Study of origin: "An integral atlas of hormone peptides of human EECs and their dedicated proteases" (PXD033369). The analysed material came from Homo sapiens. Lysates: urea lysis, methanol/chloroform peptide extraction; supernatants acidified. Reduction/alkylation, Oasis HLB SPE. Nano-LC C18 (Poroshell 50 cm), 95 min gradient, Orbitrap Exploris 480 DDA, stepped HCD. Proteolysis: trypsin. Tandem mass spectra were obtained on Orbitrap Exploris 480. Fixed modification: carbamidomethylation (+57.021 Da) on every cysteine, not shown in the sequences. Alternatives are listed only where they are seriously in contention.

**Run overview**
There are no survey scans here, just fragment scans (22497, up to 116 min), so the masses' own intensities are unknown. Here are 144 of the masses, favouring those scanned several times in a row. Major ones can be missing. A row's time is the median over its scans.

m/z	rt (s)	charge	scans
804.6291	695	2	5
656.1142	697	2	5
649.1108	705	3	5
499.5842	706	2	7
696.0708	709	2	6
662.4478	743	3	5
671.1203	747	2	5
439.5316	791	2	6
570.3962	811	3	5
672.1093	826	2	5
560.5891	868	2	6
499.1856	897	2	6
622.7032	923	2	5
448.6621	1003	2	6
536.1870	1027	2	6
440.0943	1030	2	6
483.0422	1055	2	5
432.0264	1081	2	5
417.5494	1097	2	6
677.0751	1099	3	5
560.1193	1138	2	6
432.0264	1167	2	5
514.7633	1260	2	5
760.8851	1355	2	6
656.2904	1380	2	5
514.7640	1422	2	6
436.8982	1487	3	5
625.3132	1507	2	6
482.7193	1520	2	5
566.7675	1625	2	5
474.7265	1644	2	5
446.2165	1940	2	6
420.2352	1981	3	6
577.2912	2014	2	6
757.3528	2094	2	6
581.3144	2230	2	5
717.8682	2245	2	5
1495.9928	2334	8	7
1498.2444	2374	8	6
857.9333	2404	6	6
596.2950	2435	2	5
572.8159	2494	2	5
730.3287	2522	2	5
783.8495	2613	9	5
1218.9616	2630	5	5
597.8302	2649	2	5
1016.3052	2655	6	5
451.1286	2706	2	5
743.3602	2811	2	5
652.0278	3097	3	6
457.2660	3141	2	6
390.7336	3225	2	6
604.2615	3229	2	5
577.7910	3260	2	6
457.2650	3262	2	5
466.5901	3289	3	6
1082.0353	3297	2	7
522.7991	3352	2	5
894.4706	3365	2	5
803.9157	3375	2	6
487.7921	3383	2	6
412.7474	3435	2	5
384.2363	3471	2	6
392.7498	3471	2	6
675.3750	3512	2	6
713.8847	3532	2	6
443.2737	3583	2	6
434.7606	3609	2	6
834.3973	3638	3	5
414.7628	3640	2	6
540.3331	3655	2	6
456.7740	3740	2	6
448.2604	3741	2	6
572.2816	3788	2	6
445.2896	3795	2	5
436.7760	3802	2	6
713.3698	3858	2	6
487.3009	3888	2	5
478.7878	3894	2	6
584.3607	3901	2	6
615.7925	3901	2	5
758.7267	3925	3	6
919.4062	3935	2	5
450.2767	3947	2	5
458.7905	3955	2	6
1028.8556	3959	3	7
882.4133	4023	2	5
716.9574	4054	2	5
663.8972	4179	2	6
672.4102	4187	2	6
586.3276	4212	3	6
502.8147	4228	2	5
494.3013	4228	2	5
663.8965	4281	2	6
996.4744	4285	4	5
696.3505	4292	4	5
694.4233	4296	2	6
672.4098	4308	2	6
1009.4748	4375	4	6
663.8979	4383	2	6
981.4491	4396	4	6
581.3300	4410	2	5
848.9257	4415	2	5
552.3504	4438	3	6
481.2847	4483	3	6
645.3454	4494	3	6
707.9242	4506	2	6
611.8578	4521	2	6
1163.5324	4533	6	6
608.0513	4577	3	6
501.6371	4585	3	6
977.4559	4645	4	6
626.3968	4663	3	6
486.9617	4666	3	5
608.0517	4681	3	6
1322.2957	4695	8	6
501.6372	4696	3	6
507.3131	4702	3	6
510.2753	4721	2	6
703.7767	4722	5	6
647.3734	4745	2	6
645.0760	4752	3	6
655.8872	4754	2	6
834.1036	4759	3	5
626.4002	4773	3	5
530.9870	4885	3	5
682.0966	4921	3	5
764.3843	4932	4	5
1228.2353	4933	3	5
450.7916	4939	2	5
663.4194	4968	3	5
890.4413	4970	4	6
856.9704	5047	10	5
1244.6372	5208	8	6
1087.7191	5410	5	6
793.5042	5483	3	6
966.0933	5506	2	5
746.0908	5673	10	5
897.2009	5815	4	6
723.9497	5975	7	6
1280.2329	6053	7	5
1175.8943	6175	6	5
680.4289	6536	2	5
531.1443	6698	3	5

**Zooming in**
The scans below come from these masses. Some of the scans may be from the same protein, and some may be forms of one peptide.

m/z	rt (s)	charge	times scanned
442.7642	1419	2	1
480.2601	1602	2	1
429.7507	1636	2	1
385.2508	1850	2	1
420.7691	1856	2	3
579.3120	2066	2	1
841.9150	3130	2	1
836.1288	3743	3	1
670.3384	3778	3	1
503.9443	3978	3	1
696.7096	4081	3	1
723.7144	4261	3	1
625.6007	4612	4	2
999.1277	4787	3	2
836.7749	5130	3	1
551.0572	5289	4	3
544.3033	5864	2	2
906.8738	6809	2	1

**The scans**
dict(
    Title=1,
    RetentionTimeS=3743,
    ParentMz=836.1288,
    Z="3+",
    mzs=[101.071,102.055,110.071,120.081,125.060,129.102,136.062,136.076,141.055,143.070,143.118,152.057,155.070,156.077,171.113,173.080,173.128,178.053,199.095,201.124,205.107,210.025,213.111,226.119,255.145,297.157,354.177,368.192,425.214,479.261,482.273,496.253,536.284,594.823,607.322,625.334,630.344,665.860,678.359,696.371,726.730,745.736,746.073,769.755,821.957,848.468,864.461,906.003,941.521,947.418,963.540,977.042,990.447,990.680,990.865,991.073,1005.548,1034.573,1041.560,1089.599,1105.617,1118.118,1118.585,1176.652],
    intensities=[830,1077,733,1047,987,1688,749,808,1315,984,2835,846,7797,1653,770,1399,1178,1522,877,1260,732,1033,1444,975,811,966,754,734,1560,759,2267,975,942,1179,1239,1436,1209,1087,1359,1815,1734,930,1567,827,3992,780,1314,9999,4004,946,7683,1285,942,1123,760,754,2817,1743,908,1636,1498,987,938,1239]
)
Suggested sequence: SLAGPAGAAPAPGLGAAAAAPGALVRDVH
Assignment confidence: 98%
Runners-up: n/a
Peak annotations: 110.071 -> imm H | 143.118 -> int. GL-CO | 156.077 -> y1 | 171.113 -> int. GL | 173.128 -> a2 | 201.124 -> b2 | 226.119 -> int. AGP | 255.145 -> y2 | 297.157 -> int. AGPA | 368.192 -> int. PAGAA | 479.261 -> b6-H2O | 482.273 -> y9 2+ | 536.284 -> b7-H2O | 607.322 -> b8-H2O | 625.334 -> b8 | 678.359 -> b9-H2O | 696.371 -> b9 | 745.736 -> y26 3+ | 746.073 -> y26 3+ isotope | 821.957 -> y18 2+ | 848.468 -> y8-H2O | 864.461 -> b11 | 906.003 -> y20 2+ | 941.521 -> y21 2+ | 963.540 -> y9 | 977.042 -> y22 2+ | 1005.548 -> y23 2+ | 1034.573 -> y10 | 1089.599 -> y25 2+ | 1105.617 -> y11 | 1118.118 -> y26 2+ | 1176.652 -> y12

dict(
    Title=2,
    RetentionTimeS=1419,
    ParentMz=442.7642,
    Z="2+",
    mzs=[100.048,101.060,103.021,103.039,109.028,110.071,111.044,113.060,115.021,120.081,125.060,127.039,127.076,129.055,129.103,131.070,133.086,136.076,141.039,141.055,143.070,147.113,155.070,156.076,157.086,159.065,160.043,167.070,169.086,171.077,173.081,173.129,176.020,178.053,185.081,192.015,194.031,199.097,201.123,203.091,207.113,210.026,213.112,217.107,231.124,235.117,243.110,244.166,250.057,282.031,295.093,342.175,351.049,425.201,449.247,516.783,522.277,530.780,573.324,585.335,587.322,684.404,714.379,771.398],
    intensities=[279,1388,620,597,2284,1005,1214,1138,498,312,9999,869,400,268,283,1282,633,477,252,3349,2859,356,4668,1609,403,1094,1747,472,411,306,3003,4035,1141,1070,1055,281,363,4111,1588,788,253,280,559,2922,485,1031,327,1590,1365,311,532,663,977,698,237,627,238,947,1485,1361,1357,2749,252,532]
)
Suggested sequence: SLVNQVPK
Assignment confidence: 45%
Runners-up: n/a
Peak annotations: 129.103 -> y1-H2O | 147.113 -> y1 | 173.129 -> a2 | 201.123 -> b2 | 244.166 -> y2 | 585.335 -> y5 | 684.404 -> y6

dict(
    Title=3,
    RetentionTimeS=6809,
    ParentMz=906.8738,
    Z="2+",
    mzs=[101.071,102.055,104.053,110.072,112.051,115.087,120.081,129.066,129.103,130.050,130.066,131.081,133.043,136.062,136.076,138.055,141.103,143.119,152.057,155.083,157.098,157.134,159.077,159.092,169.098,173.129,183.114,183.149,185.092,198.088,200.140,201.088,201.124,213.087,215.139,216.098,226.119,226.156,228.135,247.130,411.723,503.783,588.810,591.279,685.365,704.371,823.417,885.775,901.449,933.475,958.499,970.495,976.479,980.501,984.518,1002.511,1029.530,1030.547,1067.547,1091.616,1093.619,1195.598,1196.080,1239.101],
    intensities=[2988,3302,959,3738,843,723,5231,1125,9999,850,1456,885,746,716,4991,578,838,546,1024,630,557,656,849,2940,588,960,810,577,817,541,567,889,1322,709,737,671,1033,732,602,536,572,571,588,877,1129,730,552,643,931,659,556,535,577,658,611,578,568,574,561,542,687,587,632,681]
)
Suggested sequence: no confident match

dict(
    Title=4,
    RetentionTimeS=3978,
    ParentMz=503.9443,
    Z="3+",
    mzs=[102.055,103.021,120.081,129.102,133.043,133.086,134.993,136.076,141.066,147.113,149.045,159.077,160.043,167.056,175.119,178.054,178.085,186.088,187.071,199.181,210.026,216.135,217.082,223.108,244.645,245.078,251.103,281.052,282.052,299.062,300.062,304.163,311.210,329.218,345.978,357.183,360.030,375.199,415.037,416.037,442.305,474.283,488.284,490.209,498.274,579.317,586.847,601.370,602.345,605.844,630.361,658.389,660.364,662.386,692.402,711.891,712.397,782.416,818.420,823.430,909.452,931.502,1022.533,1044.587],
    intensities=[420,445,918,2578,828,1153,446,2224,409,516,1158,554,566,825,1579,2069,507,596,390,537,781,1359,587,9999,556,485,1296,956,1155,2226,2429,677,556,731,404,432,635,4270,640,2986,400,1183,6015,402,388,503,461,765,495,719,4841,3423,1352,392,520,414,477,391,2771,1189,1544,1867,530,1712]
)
Suggested sequence: SYSKLLCGLLAER
Assignment confidence: 99%
Runners-up: n/a
Peak annotations: 102.055 -> imm E | 133.043 -> imm C(cam) | 136.076 -> imm Y | 175.119 -> y1 | 216.135 -> int. SK | 223.108 -> a2 | 244.645 -> y4 2+ | 251.103 -> b2 | 304.163 -> y2 | 311.210 -> int. SKL-H2O | 329.218 -> int. SKL | 375.199 -> y3 | 442.305 -> int. SKLL | 488.284 -> y4 | 579.317 -> b5 | 586.847 -> y10 2+ | 601.370 -> y5 | 630.361 -> y11 2+ | 658.389 -> y6 | 692.402 -> b6 | 711.891 -> y12 2+ | 712.397 -> y12 2+ isotope | 818.420 -> y7 | 909.452 -> b8 | 931.502 -> y8 | 1022.533 -> b9 | 1044.587 -> y9

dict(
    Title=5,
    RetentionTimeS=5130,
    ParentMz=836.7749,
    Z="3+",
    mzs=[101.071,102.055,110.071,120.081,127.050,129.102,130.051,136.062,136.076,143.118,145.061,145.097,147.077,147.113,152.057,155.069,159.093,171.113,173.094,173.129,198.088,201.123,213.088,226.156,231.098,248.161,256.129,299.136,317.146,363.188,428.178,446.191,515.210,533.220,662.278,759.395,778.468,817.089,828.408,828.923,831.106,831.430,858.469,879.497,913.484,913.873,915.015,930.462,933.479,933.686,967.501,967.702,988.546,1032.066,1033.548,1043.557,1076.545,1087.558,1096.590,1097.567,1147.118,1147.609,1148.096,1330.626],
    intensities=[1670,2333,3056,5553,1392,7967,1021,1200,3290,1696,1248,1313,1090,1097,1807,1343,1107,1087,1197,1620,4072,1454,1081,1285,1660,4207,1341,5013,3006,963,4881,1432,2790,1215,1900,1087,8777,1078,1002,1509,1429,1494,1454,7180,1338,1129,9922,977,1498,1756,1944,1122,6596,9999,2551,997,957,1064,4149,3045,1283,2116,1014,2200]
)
Suggested sequence: (+43.01)-TATESFASDPILYRPVAVALDTK
Assignment confidence: 90%
Runners-up: n/a
Peak annotations: 102.055 -> imm E | 120.081 -> imm F | 129.102 -> y1-H2O | 136.076 -> imm Y | 143.118 -> int. VA-CO | 145.061 -> b1 | 147.113 -> y1 | 171.113 -> int. VA | 173.094 -> y3-H2O 2+ | 198.088 -> b2-H2O | 213.088 -> int. DP | 231.098 -> int. TE | 248.161 -> y2 | 299.136 -> b3-H2O | 317.146 -> b3 | 363.188 -> y3 | 428.178 -> b4-H2O | 446.191 -> b4 | 515.210 -> b5-H2O | 533.220 -> b5 | 662.278 -> b6-H2O | 778.468 -> y14 2+ | 831.106 -> precursor-NH3 3+ | 879.497 -> y16 2+ | 915.015 -> y17 2+ | 988.546 -> y18 2+ | 1032.066 -> y19 2+ | 1096.590 -> y20 2+ | 1147.118 -> y21 2+

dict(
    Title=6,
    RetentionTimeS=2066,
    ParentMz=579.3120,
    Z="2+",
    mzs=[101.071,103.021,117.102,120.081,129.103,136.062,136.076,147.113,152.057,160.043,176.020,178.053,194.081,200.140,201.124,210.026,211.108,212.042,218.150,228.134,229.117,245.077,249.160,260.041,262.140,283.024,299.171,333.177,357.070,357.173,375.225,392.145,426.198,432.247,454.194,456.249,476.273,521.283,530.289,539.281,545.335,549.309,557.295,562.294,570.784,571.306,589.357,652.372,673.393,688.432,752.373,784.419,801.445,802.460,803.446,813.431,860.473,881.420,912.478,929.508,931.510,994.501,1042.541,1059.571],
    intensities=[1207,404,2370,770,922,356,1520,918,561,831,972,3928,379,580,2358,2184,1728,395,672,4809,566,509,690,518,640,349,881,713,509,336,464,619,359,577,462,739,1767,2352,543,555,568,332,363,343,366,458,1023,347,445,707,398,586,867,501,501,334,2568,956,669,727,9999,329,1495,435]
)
Suggested sequence: DLQQQLVDAK
Assignment confidence: 99%
Runners-up: n/a
Peak annotations: 101.071 -> imm Q | 129.103 -> y1-H2O | 147.113 -> y1 | 200.140 -> y2-H2O | 201.124 -> a2 | 211.108 -> b2-H2O | 218.150 -> y2 | 229.117 -> b2 | 333.177 -> y3 | 357.173 -> b3 | 432.247 -> y4 | 456.249 -> y8-H2O 2+ | 545.335 -> y5 | 673.393 -> y6 | 784.419 -> y7-NH3 | 801.445 -> y7 | 912.478 -> y8-NH3 | 929.508 -> y8 | 994.501 -> b9-NH3

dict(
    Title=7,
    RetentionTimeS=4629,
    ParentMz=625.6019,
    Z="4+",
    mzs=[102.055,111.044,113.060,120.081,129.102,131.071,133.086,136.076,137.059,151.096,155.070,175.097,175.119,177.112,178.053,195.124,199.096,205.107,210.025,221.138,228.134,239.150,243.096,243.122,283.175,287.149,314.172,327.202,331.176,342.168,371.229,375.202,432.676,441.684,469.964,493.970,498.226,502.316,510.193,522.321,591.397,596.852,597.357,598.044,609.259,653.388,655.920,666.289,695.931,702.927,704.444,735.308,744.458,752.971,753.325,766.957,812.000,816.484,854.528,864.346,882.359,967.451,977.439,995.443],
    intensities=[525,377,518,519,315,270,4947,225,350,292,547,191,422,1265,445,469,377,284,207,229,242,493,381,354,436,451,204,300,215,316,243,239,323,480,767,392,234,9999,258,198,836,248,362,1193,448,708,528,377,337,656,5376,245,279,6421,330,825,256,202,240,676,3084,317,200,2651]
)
Suggested sequence: AADHDVGSELPPEGVLGALLRVKR
Assignment confidence: 90%
Runners-up: n/a
Peak annotations: 102.055 -> imm E | 175.119 -> y1 | 327.202 -> int. GVLG | 432.676 -> b9-H2O 2+ | 441.684 -> b9 2+ | 469.964 -> y13 3+ | 498.226 -> b10 2+ | 502.316 -> y14 3+ | 510.193 -> b5 | 591.397 -> y11 2+ | 609.259 -> b6 | 655.920 -> y12 2+ | 666.289 -> b7 | 695.931 -> y13-NH3 2+ | 704.444 -> y13 2+ | 735.308 -> b8-H2O | 744.458 -> y14-NH3 2+ | 752.971 -> y14 2+ | 864.346 -> b9-H2O | 882.359 -> b9 | 967.451 -> a10 | 977.439 -> b10-H2O | 995.443 -> b10

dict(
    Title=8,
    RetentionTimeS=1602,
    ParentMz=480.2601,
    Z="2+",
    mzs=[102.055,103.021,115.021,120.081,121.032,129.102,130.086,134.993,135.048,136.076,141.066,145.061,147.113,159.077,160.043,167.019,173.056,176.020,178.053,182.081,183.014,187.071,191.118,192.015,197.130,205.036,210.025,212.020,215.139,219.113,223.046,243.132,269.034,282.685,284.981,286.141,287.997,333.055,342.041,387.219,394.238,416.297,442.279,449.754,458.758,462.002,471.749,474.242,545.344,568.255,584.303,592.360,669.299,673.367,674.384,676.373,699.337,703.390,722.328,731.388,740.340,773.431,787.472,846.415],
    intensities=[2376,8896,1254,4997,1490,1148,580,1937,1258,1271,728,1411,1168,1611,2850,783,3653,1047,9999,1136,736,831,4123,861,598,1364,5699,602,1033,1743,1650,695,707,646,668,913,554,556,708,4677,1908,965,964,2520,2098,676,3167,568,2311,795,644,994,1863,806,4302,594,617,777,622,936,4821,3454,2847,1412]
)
Suggested sequence: (+43.01)-ELEEIRK
Assignment confidence: 85%
Runners-up: n/a
Peak annotations: 102.055 -> imm E | 129.102 -> y1-H2O | 130.086 -> y1-NH3 | 145.061 -> a1 | 147.113 -> y1 | 173.056 -> b1 | 286.141 -> b2 | 394.238 -> y6 2+ | 416.297 -> y3 | 471.749 -> precursor-NH3 2+ | 545.344 -> y4 | 674.384 -> y5 | 787.472 -> y6

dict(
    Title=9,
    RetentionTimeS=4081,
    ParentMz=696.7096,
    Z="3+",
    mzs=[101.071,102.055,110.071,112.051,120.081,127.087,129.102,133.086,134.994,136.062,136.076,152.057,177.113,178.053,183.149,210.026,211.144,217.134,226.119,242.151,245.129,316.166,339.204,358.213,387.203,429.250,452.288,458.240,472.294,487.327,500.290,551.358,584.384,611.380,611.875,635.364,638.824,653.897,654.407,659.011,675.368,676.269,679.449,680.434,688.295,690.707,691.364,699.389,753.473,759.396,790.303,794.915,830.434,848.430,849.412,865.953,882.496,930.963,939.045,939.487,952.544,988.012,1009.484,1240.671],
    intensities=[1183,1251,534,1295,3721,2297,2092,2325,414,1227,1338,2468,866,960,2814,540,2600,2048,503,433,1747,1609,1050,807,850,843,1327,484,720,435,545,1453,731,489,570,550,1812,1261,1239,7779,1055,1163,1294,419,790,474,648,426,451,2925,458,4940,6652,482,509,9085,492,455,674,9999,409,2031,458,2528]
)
Suggested sequence: LPFAAAQIGNSFRNEISPR
Assignment confidence: 99%
Runners-up: n/a
Peak annotations: 101.071 -> imm Q | 102.055 -> imm E | 120.081 -> imm F | 183.149 -> a2 | 211.144 -> b2 | 217.134 -> int. PF-CO | 242.151 -> int. QI | 245.129 -> int. PF | 316.166 -> int. PFA | 358.213 -> b3 | 387.203 -> int. PFAA | 429.250 -> b4 | 458.240 -> int. PFAAA | 472.294 -> y4 | 500.290 -> b5 | 638.824 -> y11 2+ | 659.011 -> y18 3+ | 690.707 -> precursor-H2O 3+ | 699.389 -> b7 | 759.396 -> y13 2+ | 794.915 -> y14 2+ | 830.434 -> y15 2+ | 865.953 -> y16 2+ | 939.487 -> y17 2+ | 988.012 -> y18 2+

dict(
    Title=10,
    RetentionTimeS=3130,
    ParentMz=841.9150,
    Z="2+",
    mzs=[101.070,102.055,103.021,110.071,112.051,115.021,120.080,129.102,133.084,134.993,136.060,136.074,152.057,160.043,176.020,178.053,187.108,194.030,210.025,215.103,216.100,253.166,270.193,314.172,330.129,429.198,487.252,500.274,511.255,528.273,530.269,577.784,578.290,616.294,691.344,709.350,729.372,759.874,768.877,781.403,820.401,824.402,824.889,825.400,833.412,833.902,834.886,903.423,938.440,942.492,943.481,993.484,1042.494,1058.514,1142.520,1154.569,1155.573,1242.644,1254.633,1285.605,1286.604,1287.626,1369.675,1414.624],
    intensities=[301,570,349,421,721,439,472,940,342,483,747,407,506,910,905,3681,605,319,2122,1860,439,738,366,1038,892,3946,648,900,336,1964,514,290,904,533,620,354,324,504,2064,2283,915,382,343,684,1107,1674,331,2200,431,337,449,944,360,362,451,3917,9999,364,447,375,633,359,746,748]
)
Suggested sequence: VDVDVPDVN(+0.98)IEGPDAK
Assignment confidence: 95%
Runners-up: n/a
Peak annotations: 102.055 -> imm E | 129.102 -> y1-H2O | 187.108 -> a2 | 215.103 -> b2 | 314.172 -> b3 | 330.129 -> int. DVD | 429.198 -> b4 | 487.252 -> y5 | 500.274 -> a5 | 528.273 -> b5 | 578.290 -> y11 2+ | 616.294 -> y6 | 729.372 -> y7 | 833.412 -> precursor-NH3 2+ | 943.481 -> y9 | 1058.514 -> y10 | 1155.573 -> y11 | 1254.633 -> y12 | 1369.675 -> y13

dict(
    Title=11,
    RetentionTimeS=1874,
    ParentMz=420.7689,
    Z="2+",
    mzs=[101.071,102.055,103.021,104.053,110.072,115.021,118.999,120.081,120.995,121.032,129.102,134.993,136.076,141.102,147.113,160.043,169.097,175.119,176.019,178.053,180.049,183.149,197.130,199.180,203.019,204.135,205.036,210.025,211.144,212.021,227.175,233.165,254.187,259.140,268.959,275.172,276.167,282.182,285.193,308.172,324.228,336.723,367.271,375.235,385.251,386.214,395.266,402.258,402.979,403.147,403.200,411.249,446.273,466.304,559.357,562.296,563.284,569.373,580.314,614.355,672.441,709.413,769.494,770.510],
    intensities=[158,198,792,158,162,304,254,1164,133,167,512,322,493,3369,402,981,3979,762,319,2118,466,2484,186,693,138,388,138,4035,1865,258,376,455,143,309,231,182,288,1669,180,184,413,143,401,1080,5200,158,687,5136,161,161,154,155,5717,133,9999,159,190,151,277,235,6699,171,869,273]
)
Suggested sequence: APIIAVTR
Assignment confidence: 99%
Runners-up: n/a
Peak annotations: 141.102 -> a2 | 169.097 -> b2 | 175.119 -> y1 | 183.149 -> int. PI-CO | 199.180 -> int. II-CO | 211.144 -> int. PI | 227.175 -> int. II | 254.187 -> a3 | 259.140 -> y2-NH3 | 276.167 -> y2 | 282.182 -> b3 | 324.228 -> int. PII | 336.723 -> y6 2+ | 367.271 -> a4 | 375.235 -> y3 | 385.251 -> y7 2+ | 395.266 -> b4 | 446.273 -> y4 | 466.304 -> b5 | 559.357 -> y5 | 672.441 -> y6 | 769.494 -> y7

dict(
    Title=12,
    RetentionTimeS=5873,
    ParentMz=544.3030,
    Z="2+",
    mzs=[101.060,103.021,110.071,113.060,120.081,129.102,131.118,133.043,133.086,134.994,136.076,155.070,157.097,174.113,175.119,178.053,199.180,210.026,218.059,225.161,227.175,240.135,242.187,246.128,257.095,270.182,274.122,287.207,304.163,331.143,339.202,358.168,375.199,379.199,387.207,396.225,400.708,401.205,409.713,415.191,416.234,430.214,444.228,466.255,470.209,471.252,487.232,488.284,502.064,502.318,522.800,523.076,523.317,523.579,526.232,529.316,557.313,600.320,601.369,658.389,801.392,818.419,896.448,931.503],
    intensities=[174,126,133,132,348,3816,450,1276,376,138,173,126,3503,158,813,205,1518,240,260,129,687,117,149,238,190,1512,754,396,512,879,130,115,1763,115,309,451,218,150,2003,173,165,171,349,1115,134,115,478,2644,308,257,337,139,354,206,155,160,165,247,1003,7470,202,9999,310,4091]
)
Relative to scan 4, this peptide measures about 422.22 Da lighter. The peaks in common include that scan's y1, y2, y3, y4, y5, y6, y7 and y8. Shifted by that mass: scan 4's b5 to 157.097 (b1 here), b6 to 270.182 (b2 here), b8 to 487.232 (b4 here), b9 to 600.320 (b5 here).
Suggested sequence: (+43.01)-LLCGLLAER
Assignment confidence: 85%
Runners-up: n/a
Peak annotations: 129.102 -> a1 | 133.043 -> imm C(cam) | 157.097 -> b1 | 175.119 -> y1 | 199.180 -> int. LL-CO | 218.059 -> int. CG | 227.175 -> int. LL | 242.187 -> a2 | 246.128 -> int. LC-CO | 270.182 -> b2 | 274.122 -> int. LC | 304.163 -> y2 | 331.143 -> int. LCG | 358.168 -> y3-NH3 | 375.199 -> y3 | 400.708 -> y7-H2O 2+ | 409.713 -> y7 2+ | 430.214 -> b3 | 444.228 -> int. LCGL | 466.255 -> y8 2+ | 471.252 -> y4-NH3 | 487.232 -> b4 | 488.284 -> y4 | 600.320 -> b5 | 601.369 -> y5 | 658.389 -> y6 | 801.392 -> y7-NH3 | 818.419 -> y7 | 931.503 -> y8

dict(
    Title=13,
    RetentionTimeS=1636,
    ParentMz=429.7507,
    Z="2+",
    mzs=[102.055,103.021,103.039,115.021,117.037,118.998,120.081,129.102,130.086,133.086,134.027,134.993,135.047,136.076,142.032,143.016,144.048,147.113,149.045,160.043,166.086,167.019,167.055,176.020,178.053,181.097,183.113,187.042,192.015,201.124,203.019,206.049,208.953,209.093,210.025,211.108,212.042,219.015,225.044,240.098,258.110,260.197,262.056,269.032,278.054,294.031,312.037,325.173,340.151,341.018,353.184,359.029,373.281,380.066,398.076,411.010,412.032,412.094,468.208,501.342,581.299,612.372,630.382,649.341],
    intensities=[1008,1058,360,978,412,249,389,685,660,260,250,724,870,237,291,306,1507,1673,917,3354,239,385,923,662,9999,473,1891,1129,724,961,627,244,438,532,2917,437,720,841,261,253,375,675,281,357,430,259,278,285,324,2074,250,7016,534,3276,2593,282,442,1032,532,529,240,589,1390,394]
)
Suggested sequence: EVEQLIK
Assignment confidence: 90%
Runners-up: n/a
Peak annotations: 102.055 -> a1 | 129.102 -> y1-H2O | 130.086 -> y1-NH3 | 147.113 -> y1 | 201.124 -> a2 | 211.108 -> b2-H2O | 260.197 -> y2 | 340.151 -> b3-H2O | 373.281 -> y3 | 468.208 -> b4-H2O | 501.342 -> y4 | 581.299 -> b5-H2O | 612.372 -> y5-H2O | 630.382 -> y5

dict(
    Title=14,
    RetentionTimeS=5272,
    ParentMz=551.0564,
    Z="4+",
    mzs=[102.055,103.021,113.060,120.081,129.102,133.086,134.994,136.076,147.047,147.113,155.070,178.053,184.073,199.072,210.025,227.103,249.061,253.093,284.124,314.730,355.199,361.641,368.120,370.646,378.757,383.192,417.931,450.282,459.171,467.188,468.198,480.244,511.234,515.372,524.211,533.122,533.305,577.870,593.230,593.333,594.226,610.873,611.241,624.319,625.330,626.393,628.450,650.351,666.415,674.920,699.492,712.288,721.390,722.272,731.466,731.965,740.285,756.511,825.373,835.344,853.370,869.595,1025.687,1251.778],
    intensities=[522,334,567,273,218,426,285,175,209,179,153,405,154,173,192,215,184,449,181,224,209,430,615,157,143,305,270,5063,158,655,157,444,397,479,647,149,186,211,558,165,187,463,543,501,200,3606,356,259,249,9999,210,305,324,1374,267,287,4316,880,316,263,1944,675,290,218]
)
Suggested sequence: DHDVGSELPPEGVLGALLRVK
Assignment confidence: 99%
Runners-up: n/a
Peak annotations: 102.055 -> imm E | 129.102 -> y1-H2O | 147.113 -> y1 | 227.103 -> int. PE | 253.093 -> b2 | 284.124 -> int. PEG | 314.730 -> y5 2+ | 361.641 -> b7-H2O 2+ | 368.120 -> b3 | 370.646 -> b7 2+ | 378.757 -> y7 2+ | 383.192 -> int. PEGV | 417.931 -> y12 3+ | 450.282 -> y13 3+ | 467.188 -> b4 | 480.244 -> int. PPEGV | 515.372 -> y4 | 524.211 -> b5 | 577.870 -> y11 2+ | 593.230 -> b6-H2O | 593.333 -> int. PPEGVL | 611.241 -> b6 | 626.393 -> y12 2+ | 628.450 -> y5 | 674.920 -> y13 2+ | 699.492 -> y6 | 712.288 -> a7 | 722.272 -> b7-H2O | 731.466 -> y14 2+ | 731.965 -> y14 2+ isotope | 740.285 -> b7 | 756.511 -> y7 | 825.373 -> a8 | 853.370 -> b8 | 869.595 -> y8 | 1025.687 -> y10 | 1251.778 -> y12

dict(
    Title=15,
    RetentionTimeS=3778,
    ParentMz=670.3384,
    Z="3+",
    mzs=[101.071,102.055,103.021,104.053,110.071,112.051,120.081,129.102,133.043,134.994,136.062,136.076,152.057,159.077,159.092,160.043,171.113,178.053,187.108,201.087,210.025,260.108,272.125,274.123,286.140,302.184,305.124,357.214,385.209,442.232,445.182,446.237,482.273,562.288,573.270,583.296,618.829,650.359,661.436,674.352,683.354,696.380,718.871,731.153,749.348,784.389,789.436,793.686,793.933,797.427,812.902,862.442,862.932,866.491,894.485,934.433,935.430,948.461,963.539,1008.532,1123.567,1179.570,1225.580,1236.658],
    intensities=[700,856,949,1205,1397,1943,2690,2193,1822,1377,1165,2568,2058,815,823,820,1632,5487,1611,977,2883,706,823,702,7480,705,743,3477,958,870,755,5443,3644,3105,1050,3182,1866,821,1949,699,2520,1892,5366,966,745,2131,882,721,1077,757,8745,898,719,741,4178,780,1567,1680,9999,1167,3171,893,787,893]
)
Suggested sequence: LGDVGMAELCPGLLHPSSR
Assignment confidence: 99%
Runners-up: n/a
Peak annotations: 102.055 -> imm E | 104.053 -> imm M | 110.071 -> imm H | 133.043 -> imm C(cam) | 171.113 -> b2 | 201.087 -> int. AE | 260.108 -> int. GMA | 272.125 -> int. GDV | 274.123 -> int. LC | 286.140 -> b3 | 357.214 -> a4 | 385.209 -> b4 | 442.232 -> b5 | 446.237 -> y4 | 482.273 -> y9 2+ | 562.288 -> y10 2+ | 573.270 -> b6 | 583.296 -> y5 | 618.829 -> y11 2+ | 674.352 -> y12-H2O 2+ | 683.354 -> y12 2+ | 696.380 -> y6 | 718.871 -> y13 2+ | 784.389 -> y14 2+ | 812.902 -> y15 2+ | 862.442 -> y16 2+ | 866.491 -> y8 | 948.461 -> y18 2+ | 963.539 -> y9 | 1123.567 -> y10 | 1236.658 -> y11

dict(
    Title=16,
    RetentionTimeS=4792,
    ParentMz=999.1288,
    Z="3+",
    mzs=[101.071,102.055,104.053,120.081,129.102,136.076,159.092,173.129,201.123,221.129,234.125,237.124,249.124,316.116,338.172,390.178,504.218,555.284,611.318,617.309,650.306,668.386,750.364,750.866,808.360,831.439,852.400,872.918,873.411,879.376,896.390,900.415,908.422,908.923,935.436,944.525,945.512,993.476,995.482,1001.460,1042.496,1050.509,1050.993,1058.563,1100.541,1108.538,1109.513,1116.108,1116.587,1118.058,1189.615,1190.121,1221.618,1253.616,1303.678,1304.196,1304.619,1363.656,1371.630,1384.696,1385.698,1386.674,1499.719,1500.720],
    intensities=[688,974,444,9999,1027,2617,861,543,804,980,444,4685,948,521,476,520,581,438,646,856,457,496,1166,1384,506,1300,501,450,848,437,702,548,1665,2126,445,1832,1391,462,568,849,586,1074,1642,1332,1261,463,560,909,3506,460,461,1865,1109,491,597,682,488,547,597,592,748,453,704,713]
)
Suggested sequence: ISPDRVYINYYDMNAANVGWNNSTFA
Assignment confidence: 99%
Runners-up: n/a
Peak annotations: 104.053 -> imm M | 120.081 -> imm F | 136.076 -> imm Y | 159.092 -> imm W | 173.129 -> a2 | 201.123 -> b2 | 221.129 -> int. TF-CO | 237.124 -> y2 | 249.124 -> int. TF | 338.172 -> y3 | 611.318 -> b10 2+ | 750.364 -> b12 2+ | 750.866 -> b12 2+ isotope | 831.439 -> b7 | 879.376 -> y8-NH3 | 896.390 -> y8 | 908.422 -> b15 2+ | 908.923 -> b15 2+ isotope | 935.436 -> b16-NH3 2+ | 944.525 -> b8 | 1050.509 -> b18 2+ | 1058.563 -> b9 | 1109.513 -> y10 | 1221.618 -> b10 | 1371.630 -> b24-NH3 2+ | 1384.696 -> b11 | 1385.698 -> b11 isotope | 1499.719 -> b12 | 1500.720 -> b12 isotope

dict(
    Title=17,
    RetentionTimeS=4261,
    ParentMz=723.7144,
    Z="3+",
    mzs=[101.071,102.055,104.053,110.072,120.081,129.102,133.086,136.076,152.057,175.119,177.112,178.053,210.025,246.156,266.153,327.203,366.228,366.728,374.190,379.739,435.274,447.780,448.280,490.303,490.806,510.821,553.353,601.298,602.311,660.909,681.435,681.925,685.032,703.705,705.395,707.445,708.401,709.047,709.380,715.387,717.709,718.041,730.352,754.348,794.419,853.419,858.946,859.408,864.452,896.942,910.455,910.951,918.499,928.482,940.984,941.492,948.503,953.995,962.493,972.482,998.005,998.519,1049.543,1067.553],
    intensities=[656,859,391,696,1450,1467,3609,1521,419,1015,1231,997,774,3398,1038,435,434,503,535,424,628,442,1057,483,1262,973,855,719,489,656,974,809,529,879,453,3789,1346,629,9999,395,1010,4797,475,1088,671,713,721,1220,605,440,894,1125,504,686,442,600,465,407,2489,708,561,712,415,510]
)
Suggested sequence: (+43.01)-GPVREGDVLTLLESEREAR
Assignment confidence: 75%
Runners-up: n/a
Peak annotations: 102.055 -> imm E | 175.119 -> y1 | 246.156 -> y2 | 266.153 -> y4 2+ | 374.190 -> y6 2+ | 708.401 -> y12 2+ | 717.709 -> precursor-H2O 3+ | 718.041 -> precursor-NH3 3+ | 730.352 -> y6-NH3 | 754.348 -> b7 | 794.419 -> y14 2+ | 853.419 -> b8 | 858.946 -> y15 2+ | 928.482 -> y16-NH3 2+ | 962.493 -> b17 2+ | 972.482 -> y8-NH3 | 998.005 -> b18 2+ | 1049.543 -> b10-H2O | 1067.553 -> b10

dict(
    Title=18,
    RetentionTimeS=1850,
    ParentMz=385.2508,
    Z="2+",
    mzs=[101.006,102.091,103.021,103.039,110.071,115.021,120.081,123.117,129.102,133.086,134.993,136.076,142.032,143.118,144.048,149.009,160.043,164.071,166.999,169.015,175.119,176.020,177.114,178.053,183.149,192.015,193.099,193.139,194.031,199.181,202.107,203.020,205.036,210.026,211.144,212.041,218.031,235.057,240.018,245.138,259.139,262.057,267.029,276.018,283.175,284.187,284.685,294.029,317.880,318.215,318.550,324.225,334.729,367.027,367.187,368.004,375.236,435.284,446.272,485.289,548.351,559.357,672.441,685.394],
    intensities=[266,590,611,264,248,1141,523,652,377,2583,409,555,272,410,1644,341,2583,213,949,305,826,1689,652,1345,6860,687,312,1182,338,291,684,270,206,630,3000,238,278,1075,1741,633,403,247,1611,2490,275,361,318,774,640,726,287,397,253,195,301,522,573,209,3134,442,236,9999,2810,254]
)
Compared with scan 11, the neutral mass is about 71.04 Da lighter. Shared peaks include scan 11's y1, y3, y4, y5 and y6. Shifted by that mass: that scan's b3 to 211.144 (b2 here), b4 to 324.225 (b3 here).
Suggested sequence: PIIAVTR
Assignment confidence: 95%
Runners-up: n/a
Peak annotations: 175.119 -> y1 | 183.149 -> a2 | 211.144 -> b2 | 259.139 -> y2-NH3 | 324.225 -> b3 | 375.236 -> y3 | 446.272 -> y4 | 559.357 -> y5 | 672.441 -> y6

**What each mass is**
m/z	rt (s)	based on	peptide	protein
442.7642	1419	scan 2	SLVNQVPK (only a guess)	EIF3F, if the peptide is right
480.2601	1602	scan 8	(+43.01)-ELEEIRK	UBE2L3 (or a close relative)
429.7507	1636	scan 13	EVEQLIK	PSMA4
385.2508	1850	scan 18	PIIAVTR	PKM
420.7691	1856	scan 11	APIIAVTR	PKM
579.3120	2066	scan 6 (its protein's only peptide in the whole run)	DLQQQLVDAK	TXLNA (rests on one peptide)
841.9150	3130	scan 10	VDVDVPDVN(+0.98)IEGPDAK	AHNAK
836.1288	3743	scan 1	SLAGPAGAAPAPGLGAAAAAPGALVRDVH	LFNG
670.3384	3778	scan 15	LGDVGMAELCPGLLHPSSR	RNH1
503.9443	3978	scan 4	SYSKLLCGLLAER	MIF
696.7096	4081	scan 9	LPFAAAQIGNSFRNEISPR	GARS1
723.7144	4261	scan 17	(+43.01)-GPVREGDVLTLLESEREAR (uncertain)	RPS28, if the peptide is right
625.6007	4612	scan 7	AADHDVGSELPPEGVLGALLRVKR	PCSK1N
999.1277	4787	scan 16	ISPDRVYINYYDMNAANVGWNNSTFA	MIF
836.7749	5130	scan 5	(+43.01)-TATESFASDPILYRPVAVALDTK	PKM
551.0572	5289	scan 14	DHDVGSELPPEGVLGALLRVK	PCSK1N
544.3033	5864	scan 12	(+43.01)-LLCGLLAER	MIF
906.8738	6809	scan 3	unassigned	-

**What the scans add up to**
- Scans 4, 12 and 16: 3 peptides of Macrophage migration inhibitory factor (MIF, P14174). These scans cover residues 75-87 and 90-115 of its 115 residues.
- Scans 5, 11 and 18: 3 peptides of Pyruvate kinase PKM (PKM, P14618). These scans cover residues 93-115 and 448-455 of its 531 residues.
- Scans 7 and 14: 2 peptides of ProSAAS (PCSK1N, Q9UHG2). These scans cover residues 221-244 of its 260 residues.